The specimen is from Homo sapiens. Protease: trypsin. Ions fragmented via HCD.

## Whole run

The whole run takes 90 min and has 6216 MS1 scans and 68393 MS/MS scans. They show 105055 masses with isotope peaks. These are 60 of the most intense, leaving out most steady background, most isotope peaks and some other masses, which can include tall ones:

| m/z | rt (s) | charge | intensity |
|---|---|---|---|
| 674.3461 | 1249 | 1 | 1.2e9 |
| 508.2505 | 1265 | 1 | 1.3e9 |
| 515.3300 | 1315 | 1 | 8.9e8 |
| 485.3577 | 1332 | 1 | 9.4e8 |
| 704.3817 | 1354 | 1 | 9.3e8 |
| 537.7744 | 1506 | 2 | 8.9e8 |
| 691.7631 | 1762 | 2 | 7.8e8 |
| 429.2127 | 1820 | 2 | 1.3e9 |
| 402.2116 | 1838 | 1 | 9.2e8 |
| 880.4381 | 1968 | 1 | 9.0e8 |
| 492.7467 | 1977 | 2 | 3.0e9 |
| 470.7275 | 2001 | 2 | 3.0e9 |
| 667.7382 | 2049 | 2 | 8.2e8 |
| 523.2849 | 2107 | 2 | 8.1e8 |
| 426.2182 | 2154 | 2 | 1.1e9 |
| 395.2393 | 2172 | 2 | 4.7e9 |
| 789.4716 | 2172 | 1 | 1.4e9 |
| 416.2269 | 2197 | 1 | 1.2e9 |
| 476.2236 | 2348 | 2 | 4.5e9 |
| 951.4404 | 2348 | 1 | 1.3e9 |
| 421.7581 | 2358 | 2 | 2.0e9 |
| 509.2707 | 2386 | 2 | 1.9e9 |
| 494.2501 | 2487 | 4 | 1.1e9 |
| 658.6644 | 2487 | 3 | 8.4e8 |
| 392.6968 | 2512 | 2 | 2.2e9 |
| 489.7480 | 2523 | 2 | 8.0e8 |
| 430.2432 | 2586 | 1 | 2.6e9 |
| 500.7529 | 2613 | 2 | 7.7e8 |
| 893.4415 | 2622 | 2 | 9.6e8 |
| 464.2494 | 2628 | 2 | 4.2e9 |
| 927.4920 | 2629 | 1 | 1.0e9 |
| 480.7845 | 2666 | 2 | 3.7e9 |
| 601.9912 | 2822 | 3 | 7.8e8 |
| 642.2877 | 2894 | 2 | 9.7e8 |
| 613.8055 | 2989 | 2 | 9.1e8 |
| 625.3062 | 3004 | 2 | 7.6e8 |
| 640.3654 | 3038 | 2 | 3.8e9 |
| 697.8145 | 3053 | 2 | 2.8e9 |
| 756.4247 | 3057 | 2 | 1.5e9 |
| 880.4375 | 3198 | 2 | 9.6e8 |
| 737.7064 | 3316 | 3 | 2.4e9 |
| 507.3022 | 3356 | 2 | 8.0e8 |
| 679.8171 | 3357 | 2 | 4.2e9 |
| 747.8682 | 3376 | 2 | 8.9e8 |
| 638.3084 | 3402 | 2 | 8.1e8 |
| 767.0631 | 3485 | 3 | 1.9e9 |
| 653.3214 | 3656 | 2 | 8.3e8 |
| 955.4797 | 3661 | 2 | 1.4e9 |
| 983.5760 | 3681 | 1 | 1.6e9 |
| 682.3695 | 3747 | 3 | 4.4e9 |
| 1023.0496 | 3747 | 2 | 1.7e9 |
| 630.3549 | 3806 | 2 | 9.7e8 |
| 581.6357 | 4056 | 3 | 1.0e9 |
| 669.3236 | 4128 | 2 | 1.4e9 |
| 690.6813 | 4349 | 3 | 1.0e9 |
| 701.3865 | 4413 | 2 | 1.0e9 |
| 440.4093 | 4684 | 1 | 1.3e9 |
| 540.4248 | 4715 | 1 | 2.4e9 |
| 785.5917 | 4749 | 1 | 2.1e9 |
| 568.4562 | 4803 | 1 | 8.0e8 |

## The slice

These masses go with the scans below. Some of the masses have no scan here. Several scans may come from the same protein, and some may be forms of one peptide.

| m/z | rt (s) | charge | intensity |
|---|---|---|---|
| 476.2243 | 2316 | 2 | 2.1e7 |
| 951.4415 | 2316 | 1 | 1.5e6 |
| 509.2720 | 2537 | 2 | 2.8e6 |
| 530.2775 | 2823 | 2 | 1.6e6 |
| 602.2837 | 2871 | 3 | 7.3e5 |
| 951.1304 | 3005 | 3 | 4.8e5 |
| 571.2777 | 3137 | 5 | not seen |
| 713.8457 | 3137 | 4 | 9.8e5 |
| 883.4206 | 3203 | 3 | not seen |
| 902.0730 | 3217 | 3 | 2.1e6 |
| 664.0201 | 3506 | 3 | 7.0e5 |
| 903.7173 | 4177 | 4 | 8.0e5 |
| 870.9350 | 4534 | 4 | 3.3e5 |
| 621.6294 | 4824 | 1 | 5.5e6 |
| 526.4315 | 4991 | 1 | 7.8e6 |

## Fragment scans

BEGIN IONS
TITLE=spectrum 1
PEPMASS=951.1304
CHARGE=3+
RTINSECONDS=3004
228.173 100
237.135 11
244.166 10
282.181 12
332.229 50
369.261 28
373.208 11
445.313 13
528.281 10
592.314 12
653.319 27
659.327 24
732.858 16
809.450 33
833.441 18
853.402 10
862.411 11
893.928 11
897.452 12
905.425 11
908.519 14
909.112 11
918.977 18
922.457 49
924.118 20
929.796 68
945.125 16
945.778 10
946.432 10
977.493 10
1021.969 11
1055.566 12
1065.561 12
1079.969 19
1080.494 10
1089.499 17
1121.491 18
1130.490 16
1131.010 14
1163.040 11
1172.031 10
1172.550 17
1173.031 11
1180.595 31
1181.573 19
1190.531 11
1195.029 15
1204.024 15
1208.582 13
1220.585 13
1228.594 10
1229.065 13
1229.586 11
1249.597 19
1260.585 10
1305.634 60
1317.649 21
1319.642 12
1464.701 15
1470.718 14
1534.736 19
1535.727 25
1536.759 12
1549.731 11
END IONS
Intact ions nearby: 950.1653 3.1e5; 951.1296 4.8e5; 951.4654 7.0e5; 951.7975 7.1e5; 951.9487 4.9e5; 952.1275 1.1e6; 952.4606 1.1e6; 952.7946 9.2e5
Candidate sequences:
1. LVRPEVDVM(ox)C(cam)TAFHDNEETFLK(cam)K: leaning, 70%
2. LVRPEVDVM(ox)C(cam)TAFHDNEETFLKK(cam): doubtful, 5%
3. other: doubtful, 25%
Source protein: Albumin (ALB, P02768), if the peptide is right
Fragment ions for the leading candidate: 929.796 -> p-CH4SO+++, 332.229 -> y2, 809.450 -> b7, 1180.595 -> y9, 369.261 -> b3, 1535.727 -> y12, 659.327 -> y10++, 1317.649 -> y10, 1079.969 -> b18++, 1534.736 -> b13, 1121.491 -> b19-H2O++, 732.858 -> y11++, 945.125 -> p-H2O+++, 1130.490 -> b19++, 1204.024 -> b20++, 1464.701 -> y11, 1195.029 -> b20-H2O++, 908.519 -> b8, 445.313 -> y3, 1055.566 -> b9, 1065.561 -> y8, 893.928 -> b15++, 1021.969 -> y16++, 1260.585 -> b21++, 528.281 -> b9++

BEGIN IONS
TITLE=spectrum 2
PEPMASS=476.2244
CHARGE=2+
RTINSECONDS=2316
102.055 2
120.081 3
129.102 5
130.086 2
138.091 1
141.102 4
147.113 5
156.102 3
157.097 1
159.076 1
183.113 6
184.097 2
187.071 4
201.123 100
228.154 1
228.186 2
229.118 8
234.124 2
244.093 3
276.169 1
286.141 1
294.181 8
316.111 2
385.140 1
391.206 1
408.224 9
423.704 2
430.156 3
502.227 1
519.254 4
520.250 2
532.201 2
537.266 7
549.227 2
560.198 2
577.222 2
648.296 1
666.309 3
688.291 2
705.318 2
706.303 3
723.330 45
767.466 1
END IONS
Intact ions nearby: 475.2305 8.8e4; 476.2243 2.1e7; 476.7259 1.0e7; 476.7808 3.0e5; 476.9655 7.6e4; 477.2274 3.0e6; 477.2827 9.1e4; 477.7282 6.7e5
Candidate sequences:
1. DLGEENFK: confident, 99%
Source protein: Albumin (ALB, P02768)
Fragment ions: 201.123 -> a2, 723.330 -> y6, 408.224 -> y3, 294.181 -> y2, 229.118 -> b2, 537.266 -> y4, 129.102 -> y1-H2O, 147.113 -> y1, 187.071 -> internal GE, 519.254 -> y4-H2O, 666.309 -> y5, 706.303 -> y6-NH3, 430.156 -> internal GEEN, 120.081 -> imm. F, 244.093 -> internal EN, 130.086 -> y1-NH3, 705.318 -> y6-H2O, 316.111 -> internal GEE, 102.055 -> imm. E, 286.141 -> b3, 159.076 -> internal GE-CO, 648.296 -> y5-H2O, 276.169 -> y2-H2O

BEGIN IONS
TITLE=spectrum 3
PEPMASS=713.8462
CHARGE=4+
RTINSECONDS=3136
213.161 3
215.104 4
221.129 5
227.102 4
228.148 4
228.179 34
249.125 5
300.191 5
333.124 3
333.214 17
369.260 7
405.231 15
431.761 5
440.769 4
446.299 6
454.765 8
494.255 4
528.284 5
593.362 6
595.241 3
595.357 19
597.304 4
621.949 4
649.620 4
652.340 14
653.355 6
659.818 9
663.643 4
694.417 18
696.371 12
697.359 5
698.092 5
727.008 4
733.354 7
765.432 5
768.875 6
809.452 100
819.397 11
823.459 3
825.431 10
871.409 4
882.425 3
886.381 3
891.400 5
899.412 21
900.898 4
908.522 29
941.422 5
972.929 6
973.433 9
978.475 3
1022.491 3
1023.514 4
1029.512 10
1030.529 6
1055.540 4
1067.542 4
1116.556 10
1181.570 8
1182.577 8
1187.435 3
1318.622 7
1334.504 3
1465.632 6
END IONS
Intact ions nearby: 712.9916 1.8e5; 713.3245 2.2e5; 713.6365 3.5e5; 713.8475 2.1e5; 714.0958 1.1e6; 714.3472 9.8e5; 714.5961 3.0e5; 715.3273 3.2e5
Candidate sequences:
1. LVRPEVDVM(ox)C(cam)TAFHDNEETFLK(cm)K: leaning, 70%
2. LVRPEVDVM(ox)C(cam)TAFHDNEETFLKK(cm): doubtful, 5%
3. other: doubtful, 25%
Source protein: Albumin (ALB, P02768), if the peptide is right
Fragment ions for the leading candidate: 809.452 -> b7, 908.522 -> b8, 899.412 -> y14++, 595.357 -> b5, 333.214 -> y2, 405.231 -> b7++, 819.397 -> y13++, 973.433 -> y15++ isotope, 659.818 -> y10++, 454.765 -> b8++, 1182.577 -> y9 isotope, 1181.570 -> y9, 1318.622 -> y10, 369.260 -> b3, 733.354 -> y11++, 972.929 -> y15++, 768.875 -> y12++, 446.299 -> y3, 593.362 -> y4, 249.125 -> internal TF, 528.284 -> b9++, 300.191 -> internal LK(cm), 221.129 -> internal TF-CO, 227.102 -> internal PE, 215.104 -> internal VD, 333.124 -> internal C(cam)TA, 823.459 -> y6, 213.161 -> b2

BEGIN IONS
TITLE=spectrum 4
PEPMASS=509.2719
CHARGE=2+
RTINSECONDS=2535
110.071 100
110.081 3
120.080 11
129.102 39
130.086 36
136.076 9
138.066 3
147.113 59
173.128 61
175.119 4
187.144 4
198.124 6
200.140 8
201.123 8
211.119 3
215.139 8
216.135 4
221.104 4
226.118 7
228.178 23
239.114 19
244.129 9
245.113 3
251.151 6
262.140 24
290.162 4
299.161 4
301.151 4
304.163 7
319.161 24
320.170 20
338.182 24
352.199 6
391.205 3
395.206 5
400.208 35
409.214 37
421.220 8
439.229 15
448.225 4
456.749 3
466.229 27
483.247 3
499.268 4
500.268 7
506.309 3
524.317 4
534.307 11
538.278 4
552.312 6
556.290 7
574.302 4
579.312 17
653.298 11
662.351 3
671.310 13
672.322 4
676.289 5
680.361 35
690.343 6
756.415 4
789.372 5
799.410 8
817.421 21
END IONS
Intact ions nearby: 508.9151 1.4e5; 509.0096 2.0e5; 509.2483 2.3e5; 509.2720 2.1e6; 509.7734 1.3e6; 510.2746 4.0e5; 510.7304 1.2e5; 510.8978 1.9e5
Candidate sequences:
1. SLHTLFGDK: confident, 99%
Source protein: Albumin (ALB, P02768)
Fragment ions: 110.071 -> imm. H, 173.128 -> a2, 147.113 -> y1, 129.102 -> y1-H2O, 409.214 -> y7++, 130.086 -> y1-NH3, 400.208 -> y7-H2O++, 680.361 -> y6, 466.229 -> y4, 319.161 -> y3, 338.182 -> b3, 262.140 -> y2, 817.421 -> y7, 320.170 -> b3-H2O, 239.114 -> internal HT, 579.312 -> y5, 439.229 -> b4, 534.307 -> b5-H2O, 120.080 -> imm. F, 244.129 -> y2-H2O, 201.123 -> b2, 799.410 -> y7-H2O, 421.220 -> b4-H2O, 215.139 -> internal TL, 500.268 -> p-H2O++, 552.312 -> b5, 352.199 -> internal LHT, 251.151 -> internal LH, 187.144 -> internal TL-CO, 301.151 -> y3-H2O, 221.104 -> internal HT-H2O, 524.317 -> a5, 499.268 -> internal HTLF, 290.162 -> y5++, 456.749 -> y8-H2O++, 662.351 -> y6-H2O, 211.119 -> internal HT-CO, 245.113 -> y2-NH3

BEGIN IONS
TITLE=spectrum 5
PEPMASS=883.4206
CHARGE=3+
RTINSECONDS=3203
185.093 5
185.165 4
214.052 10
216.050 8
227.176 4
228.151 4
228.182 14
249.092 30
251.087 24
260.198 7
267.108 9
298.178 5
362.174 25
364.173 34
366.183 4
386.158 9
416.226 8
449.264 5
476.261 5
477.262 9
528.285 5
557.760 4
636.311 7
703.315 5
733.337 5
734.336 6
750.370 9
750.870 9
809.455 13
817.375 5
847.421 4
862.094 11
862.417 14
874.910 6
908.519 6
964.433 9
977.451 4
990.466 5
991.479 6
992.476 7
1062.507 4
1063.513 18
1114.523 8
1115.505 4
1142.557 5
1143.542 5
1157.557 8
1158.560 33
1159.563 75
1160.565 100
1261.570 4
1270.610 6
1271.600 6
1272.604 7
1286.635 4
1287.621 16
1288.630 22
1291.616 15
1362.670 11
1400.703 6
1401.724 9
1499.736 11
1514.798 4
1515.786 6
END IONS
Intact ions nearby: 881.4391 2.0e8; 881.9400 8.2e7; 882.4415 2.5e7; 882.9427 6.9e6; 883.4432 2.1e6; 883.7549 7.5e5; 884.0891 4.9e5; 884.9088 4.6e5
Candidate sequences:
1. LVRPEVDVM(ox)C(cam)TAFHDNEET(-h2o)FLK: doubtful, 15%
2. LVRPEVDVM(ox)C(cam)TAFHDNE(-h2o)ETFLK: doubtful, 10%
3. LVRPEVDVM(ox)C(cam)TAFHDNEE(-h2o)TFLK: doubtful, 10%
4. other: leaning, 65%
Source protein: Albumin (ALB, P02768), if the peptide is right
Fragment ions for the leading candidate: 862.417 -> y7, 809.455 -> b7, 1114.523 -> y9, 260.198 -> y2, 908.519 -> b8, 528.285 -> b9++, 298.178 -> b5++, 1261.570 -> y10, 557.760 -> y9++, 977.451 -> y8, 366.183 -> y6-NH3++, 185.165 -> a2

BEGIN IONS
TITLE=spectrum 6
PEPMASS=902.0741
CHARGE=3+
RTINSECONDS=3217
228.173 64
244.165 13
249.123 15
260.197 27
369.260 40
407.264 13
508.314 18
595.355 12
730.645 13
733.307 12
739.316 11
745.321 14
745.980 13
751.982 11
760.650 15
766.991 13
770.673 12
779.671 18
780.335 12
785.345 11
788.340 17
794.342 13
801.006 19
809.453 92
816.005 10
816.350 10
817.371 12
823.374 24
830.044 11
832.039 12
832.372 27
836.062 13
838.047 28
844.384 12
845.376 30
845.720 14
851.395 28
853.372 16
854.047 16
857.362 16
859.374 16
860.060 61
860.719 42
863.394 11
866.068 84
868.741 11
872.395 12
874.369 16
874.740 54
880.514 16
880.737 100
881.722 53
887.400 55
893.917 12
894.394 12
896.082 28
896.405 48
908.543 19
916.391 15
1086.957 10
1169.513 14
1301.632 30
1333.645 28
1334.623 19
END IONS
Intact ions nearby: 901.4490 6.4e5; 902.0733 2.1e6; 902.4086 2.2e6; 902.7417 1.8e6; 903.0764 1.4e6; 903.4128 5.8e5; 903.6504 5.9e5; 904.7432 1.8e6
Candidate sequences:
1. LVRPEVDVM(ox)C(cam)TAFHDNEETFLK and a calcium ion in place of two protons (+37.947 Da), position not fixed by the fragments: tentative, 40%
2. other: tentative, 60%
Source protein: Albumin (ALB, P02768), if the peptide is right
Fragment ions: 880.737 -> p-CH4SO+++, 809.453 -> b7, 896.405 -> p-NH3+++, 369.260 -> b3, 260.197 -> y2, 508.314 -> y4, 745.321 -> y12++, 407.264 -> y3, 893.917 -> b15++, 595.355 -> b5

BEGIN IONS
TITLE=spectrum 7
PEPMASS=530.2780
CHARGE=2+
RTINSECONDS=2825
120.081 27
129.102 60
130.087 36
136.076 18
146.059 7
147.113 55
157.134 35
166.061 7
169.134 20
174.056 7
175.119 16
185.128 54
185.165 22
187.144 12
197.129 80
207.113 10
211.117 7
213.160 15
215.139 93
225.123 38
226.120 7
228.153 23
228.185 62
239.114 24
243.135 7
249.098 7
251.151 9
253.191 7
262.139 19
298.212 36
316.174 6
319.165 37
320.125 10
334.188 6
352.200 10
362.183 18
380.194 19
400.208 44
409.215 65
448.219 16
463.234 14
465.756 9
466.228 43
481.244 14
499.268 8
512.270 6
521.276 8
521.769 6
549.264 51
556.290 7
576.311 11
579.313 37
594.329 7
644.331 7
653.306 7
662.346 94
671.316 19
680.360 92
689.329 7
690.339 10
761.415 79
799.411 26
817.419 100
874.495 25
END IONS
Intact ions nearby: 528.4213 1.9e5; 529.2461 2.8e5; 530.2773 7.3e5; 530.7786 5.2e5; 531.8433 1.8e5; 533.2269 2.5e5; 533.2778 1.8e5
Against scan 4, this peptide measures about 42.01 Da heavier. The peaks in common include that scan's y1, y2, y3, y4, y5, y6, y7 and y7++. Moved by the same mass: scan 4's b2 to 243.135, b3 to 380.194, b4 to 481.244, b5 to 594.329.
Candidate sequences:
1. (ac)-SLHTLFGDK: fairly confident, 90%
Source protein: Albumin (ALB, P02768)
Fragment ions: 817.419 -> y7, 662.346 -> y6-H2O, 215.139 -> a2, 680.360 -> y6, 409.215 -> y7++, 129.102 -> y1-H2O, 147.113 -> y1, 400.208 -> y7-H2O++, 466.228 -> y4, 225.123 -> b2-H2O, 579.313 -> y5, 319.165 -> y3, 130.087 -> y1-NH3, 120.081 -> imm. F, 799.411 -> y7-H2O, 239.114 -> internal HT, 262.139 -> y2, 380.194 -> b3, 362.183 -> b3-H2O, 448.219 -> y4-H2O, 463.234 -> b4-H2O, 481.244 -> b4, 576.311 -> b5-H2O, 352.200 -> a3, 320.125 -> internal FGD, 251.151 -> internal LH, 465.756 -> y8++, 499.268 -> internal HTLF, 521.276 -> p-H2O++, 243.135 -> b2, 211.117 -> internal HT-CO, 594.329 -> b5, 521.769 -> p-NH3++

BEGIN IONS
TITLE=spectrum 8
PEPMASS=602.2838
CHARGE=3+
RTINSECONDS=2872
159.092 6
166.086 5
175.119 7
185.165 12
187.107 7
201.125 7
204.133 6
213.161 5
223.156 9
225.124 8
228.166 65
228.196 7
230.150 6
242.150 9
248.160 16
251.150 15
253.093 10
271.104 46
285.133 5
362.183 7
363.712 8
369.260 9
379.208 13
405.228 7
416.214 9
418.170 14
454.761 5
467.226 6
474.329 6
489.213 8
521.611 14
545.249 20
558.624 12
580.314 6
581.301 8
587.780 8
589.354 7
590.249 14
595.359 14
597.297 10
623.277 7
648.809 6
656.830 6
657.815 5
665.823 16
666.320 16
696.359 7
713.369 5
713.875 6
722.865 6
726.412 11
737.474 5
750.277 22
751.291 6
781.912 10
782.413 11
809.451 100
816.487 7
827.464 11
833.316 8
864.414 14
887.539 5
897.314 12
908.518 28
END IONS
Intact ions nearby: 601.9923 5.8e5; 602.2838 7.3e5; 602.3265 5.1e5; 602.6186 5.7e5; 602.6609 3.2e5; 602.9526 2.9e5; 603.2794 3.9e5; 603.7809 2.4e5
Candidate sequences:
1. LVRPEVDVM(ox)C(cam)TAFHD: confident, 99%
Source protein: Albumin (ALB, P02768)
Fragment ions: 809.451 -> b7, 271.104 -> y2, 908.518 -> b8, 750.277 -> y6, 418.170 -> y3, 595.359 -> b5, 590.249 -> y5, 897.314 -> y7, 185.165 -> a2, 253.093 -> y2-H2O, 369.260 -> b3, 489.213 -> y4, 405.228 -> b7++, 213.161 -> b2, 454.761 -> b8++

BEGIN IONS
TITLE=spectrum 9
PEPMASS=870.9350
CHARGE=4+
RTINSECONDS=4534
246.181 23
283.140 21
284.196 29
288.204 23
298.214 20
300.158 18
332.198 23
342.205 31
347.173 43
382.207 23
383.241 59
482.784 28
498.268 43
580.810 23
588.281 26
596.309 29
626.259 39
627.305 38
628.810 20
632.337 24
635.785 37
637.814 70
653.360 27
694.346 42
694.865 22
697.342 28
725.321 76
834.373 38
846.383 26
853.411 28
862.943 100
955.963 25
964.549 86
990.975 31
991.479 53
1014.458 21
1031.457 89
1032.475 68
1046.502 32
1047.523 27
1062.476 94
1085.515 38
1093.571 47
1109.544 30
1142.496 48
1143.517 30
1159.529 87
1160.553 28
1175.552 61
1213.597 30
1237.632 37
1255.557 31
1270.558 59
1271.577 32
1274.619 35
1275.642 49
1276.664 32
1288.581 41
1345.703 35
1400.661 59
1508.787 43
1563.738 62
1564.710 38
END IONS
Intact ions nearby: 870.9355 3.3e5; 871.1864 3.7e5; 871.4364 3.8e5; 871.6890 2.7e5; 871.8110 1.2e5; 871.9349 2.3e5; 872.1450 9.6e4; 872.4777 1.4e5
Candidate sequences:
1. DLGEENFK(cm)ALVLIAFAQYLQQC(cam)PFEDHVK: leaning, 65%
2. other: doubtful, 35%
Source protein: Albumin (ALB, P02768), if the peptide is right
Fragment ions: 1062.476 -> b9, 1031.457 -> y8, 1159.529 -> y9, 725.321 -> internal PFEDHV, 637.814 -> b11++, 1563.738 -> y12, 1175.552 -> b10, 383.241 -> y3, 1400.661 -> y11, 1270.558 -> y10-NH3, 991.479 -> y16++ isotope, 1142.496 -> y9-NH3, 347.173 -> internal FAQ, 498.268 -> y4, 694.346 -> b12++, 626.259 -> internal PFEDH, 627.305 -> y5, 635.785 -> y10-NH3++, 1274.619 -> b11, 990.975 -> y16++, 284.196 -> internal ALV, 853.411 -> y7-H2O, 1047.523 -> y17++, 846.383 -> y13++, 588.281 -> b10++, 246.181 -> y2, 332.198 -> internal IAF, 628.810 -> b11-H2O++, 298.214 -> internal LIA

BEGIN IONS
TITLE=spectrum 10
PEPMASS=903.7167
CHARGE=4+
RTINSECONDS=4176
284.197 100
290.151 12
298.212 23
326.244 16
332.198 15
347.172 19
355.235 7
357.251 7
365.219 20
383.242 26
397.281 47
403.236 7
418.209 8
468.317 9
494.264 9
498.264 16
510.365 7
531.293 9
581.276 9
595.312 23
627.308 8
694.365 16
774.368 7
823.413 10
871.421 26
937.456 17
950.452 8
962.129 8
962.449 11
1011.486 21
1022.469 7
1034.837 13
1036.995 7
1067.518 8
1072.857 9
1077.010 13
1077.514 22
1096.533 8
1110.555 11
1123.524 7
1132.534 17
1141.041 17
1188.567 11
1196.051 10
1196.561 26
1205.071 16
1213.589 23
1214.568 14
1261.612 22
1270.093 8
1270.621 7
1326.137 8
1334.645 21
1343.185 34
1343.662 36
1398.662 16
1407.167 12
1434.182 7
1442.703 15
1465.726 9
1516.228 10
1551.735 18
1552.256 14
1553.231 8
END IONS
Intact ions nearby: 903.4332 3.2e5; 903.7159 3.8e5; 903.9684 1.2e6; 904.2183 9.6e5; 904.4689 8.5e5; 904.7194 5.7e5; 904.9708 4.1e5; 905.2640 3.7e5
Candidate sequences:
1. ALVLIAFAQYLQQC(triox)PFEDHVKLVNEVTEFAK: leaning, 75%
2. other: doubtful, 25%
Source protein: Albumin (ALB, P02768), if the peptide is right
Fragment ions: 284.197 -> b3, 397.281 -> b4, 1196.561 -> y20-NH3++, 595.312 -> y5, 298.212 -> internal LIA, 1077.514 -> y18++ isotope, 1261.612 -> y21++, 1334.645 -> y22-NH3++, 365.219 -> y3, 347.172 -> internal FAQ, 1551.735 -> y26++, 1132.534 -> y19-NH3++, 1141.041 -> y19++, 937.456 -> y8, 326.244 -> internal LVL, 1398.662 -> y23-NH3++, 694.365 -> y6, 1205.071 -> y20++, 1442.703 -> y24++, 332.198 -> internal IAF, 1034.837 -> y26+++, 1077.010 -> y18++, 1407.167 -> y23++, 290.151 -> internal AFA, 1516.228 -> y25++, 1196.051 -> y20-H2O++, 823.413 -> y7, 494.264 -> y4, 418.209 -> internal AFAQ, 962.129 -> y24+++, 510.365 -> b5, 1434.182 -> y24-NH3++, 403.236 -> internal IAFA

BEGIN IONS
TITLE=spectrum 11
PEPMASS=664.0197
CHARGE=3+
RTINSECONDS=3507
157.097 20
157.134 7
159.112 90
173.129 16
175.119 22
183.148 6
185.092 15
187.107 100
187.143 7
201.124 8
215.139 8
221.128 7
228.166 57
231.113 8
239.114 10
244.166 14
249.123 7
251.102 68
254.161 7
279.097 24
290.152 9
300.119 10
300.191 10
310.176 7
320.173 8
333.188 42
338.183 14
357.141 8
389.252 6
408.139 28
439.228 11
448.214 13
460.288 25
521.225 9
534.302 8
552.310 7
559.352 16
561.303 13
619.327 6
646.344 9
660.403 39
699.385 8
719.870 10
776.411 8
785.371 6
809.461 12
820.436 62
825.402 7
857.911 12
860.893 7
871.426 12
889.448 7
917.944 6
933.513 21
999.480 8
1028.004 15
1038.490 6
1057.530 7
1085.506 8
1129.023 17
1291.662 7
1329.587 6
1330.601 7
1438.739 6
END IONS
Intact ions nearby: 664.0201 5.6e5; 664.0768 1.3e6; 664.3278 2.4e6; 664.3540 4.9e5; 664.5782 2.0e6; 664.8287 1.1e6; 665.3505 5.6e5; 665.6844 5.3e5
Compared with scan 4, the neutral mass is about 972.51 Da heavier. Shared peaks include scan 4's b2, b3, b4 and b5. Moved by the same mass, divided by the ion's charge: that scan's y3 to 1291.662 (y11 here), y4 to 1438.739 (y12 here), y5++ to 776.411 (y13++ here).
Candidate sequences:
1. SLHTLFGDK(cm)LC(cam)TVATLR: leaning, 75%
2. other: doubtful, 25%
Source protein: Albumin (ALB, P02768), if the peptide is right
Fragment ions: 820.436 -> y7, 660.403 -> y6, 460.288 -> y4, 175.119 -> y1, 933.513 -> y8, 173.129 -> a2, 559.352 -> y5, 338.183 -> b3, 871.426 -> b8, 439.228 -> b4, 719.870 -> y12++, 646.344 -> y11++, 534.302 -> b5-H2O, 699.385 -> b6, 776.411 -> y13++, 320.173 -> b3-H2O, 201.124 -> b2, 1291.662 -> y11, 1057.530 -> b9, 552.310 -> b5, 389.252 -> y3, 1438.739 -> y12

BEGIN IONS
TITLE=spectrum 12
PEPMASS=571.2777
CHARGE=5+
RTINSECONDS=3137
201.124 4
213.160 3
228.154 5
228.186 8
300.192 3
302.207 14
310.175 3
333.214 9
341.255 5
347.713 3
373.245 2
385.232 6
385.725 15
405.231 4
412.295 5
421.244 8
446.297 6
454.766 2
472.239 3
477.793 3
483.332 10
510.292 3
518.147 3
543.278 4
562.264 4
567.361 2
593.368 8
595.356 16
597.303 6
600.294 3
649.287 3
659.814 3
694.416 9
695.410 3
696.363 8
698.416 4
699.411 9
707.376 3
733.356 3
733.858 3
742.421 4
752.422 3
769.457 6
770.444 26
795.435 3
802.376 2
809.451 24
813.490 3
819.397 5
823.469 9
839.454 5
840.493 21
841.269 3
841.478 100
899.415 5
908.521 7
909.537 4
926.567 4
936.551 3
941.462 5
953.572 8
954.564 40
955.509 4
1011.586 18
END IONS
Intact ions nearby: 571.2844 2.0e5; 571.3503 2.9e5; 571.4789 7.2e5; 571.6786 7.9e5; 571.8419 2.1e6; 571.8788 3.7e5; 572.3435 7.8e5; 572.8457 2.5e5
Relative to scan 8, this peptide measures about 1047.52 Da heavier. Shared peaks include that scan's b2, b5, b7, b7++, b8 and b8++.
Candidate sequences:
1. LVRPEVDVM(ox)C(cam)TAFHDNEETFLK(cm)K: leaning, 70%
2. LVRPEVDVM(ox)C(cam)TAFHDNEETFLKK(cm): doubtful, 5%
3. other: doubtful, 25%
Source protein: Albumin (ALB, P02768), if the peptide is right
Fragment ions for the leading candidate: 809.451 -> b7, 595.356 -> b5, 694.416 -> b6, 333.214 -> y2, 823.469 -> y6, 593.368 -> y4, 908.521 -> b8, 446.297 -> y3, 899.415 -> y14++, 819.397 -> y13++, 405.231 -> b7++, 213.160 -> b2, 733.858 -> y11++ isotope, 659.814 -> y10++, 347.713 -> b6++, 733.356 -> y11++, 454.766 -> b8++, 567.361 -> a5

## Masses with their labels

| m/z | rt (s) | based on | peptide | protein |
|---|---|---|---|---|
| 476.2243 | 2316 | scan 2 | DLGEENFK | ALB |
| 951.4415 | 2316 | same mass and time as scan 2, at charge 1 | DLGEENFK | ALB |
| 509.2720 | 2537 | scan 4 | SLHTLFGDK | ALB |
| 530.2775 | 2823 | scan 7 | (ac)-SLHTLFGDK | ALB |
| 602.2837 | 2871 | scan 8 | LVRPEVDVM(ox)C(cam)TAFHD | ALB |
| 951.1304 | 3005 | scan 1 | LVRPEVDVM(ox)C(cam)TAFHDNEETFLK(cam)K (uncertain) | ALB, if the peptide is right |
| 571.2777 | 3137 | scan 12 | LVRPEVDVM(ox)C(cam)TAFHDNEETFLK(cm)K (uncertain) | ALB, if the peptide is right |
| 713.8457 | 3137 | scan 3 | LVRPEVDVM(ox)C(cam)TAFHDNEETFLK(cm)K (uncertain) | ALB, if the peptide is right |
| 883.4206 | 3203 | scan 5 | LVRPEVDVM(ox)C(cam)TAFHDNEET(-h2o)FLK (only a guess) | ALB, if the peptide is right |
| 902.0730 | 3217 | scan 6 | LVRPEVDVM(ox)C(cam)TAFHDNEETFLK plus a calcium ion in place of two protons (+37.947 Da), site not determined (only a guess) | ALB, if the peptide is right |
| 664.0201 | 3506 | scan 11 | SLHTLFGDK(cm)LC(cam)TVATLR (uncertain) | ALB, if the peptide is right |
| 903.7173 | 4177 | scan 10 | ALVLIAFAQYLQQC(triox)PFEDHVKLVNEVTEFAK (uncertain) | ALB, if the peptide is right |
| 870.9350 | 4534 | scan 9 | DLGEENFK(cm)ALVLIAFAQYLQQC(cam)PFEDHVK (uncertain) | ALB, if the peptide is right |
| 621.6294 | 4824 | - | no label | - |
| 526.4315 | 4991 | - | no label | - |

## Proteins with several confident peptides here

- Scans 2, 4, 7 and 8: 3 peptides of Albumin (ALB, P02768). These scans cover residues 37-44, 89-97 and 139-153 of its 609 residues. Scans 1, 3, 5, 6, 9, 10, 11 and 12 may belong here too.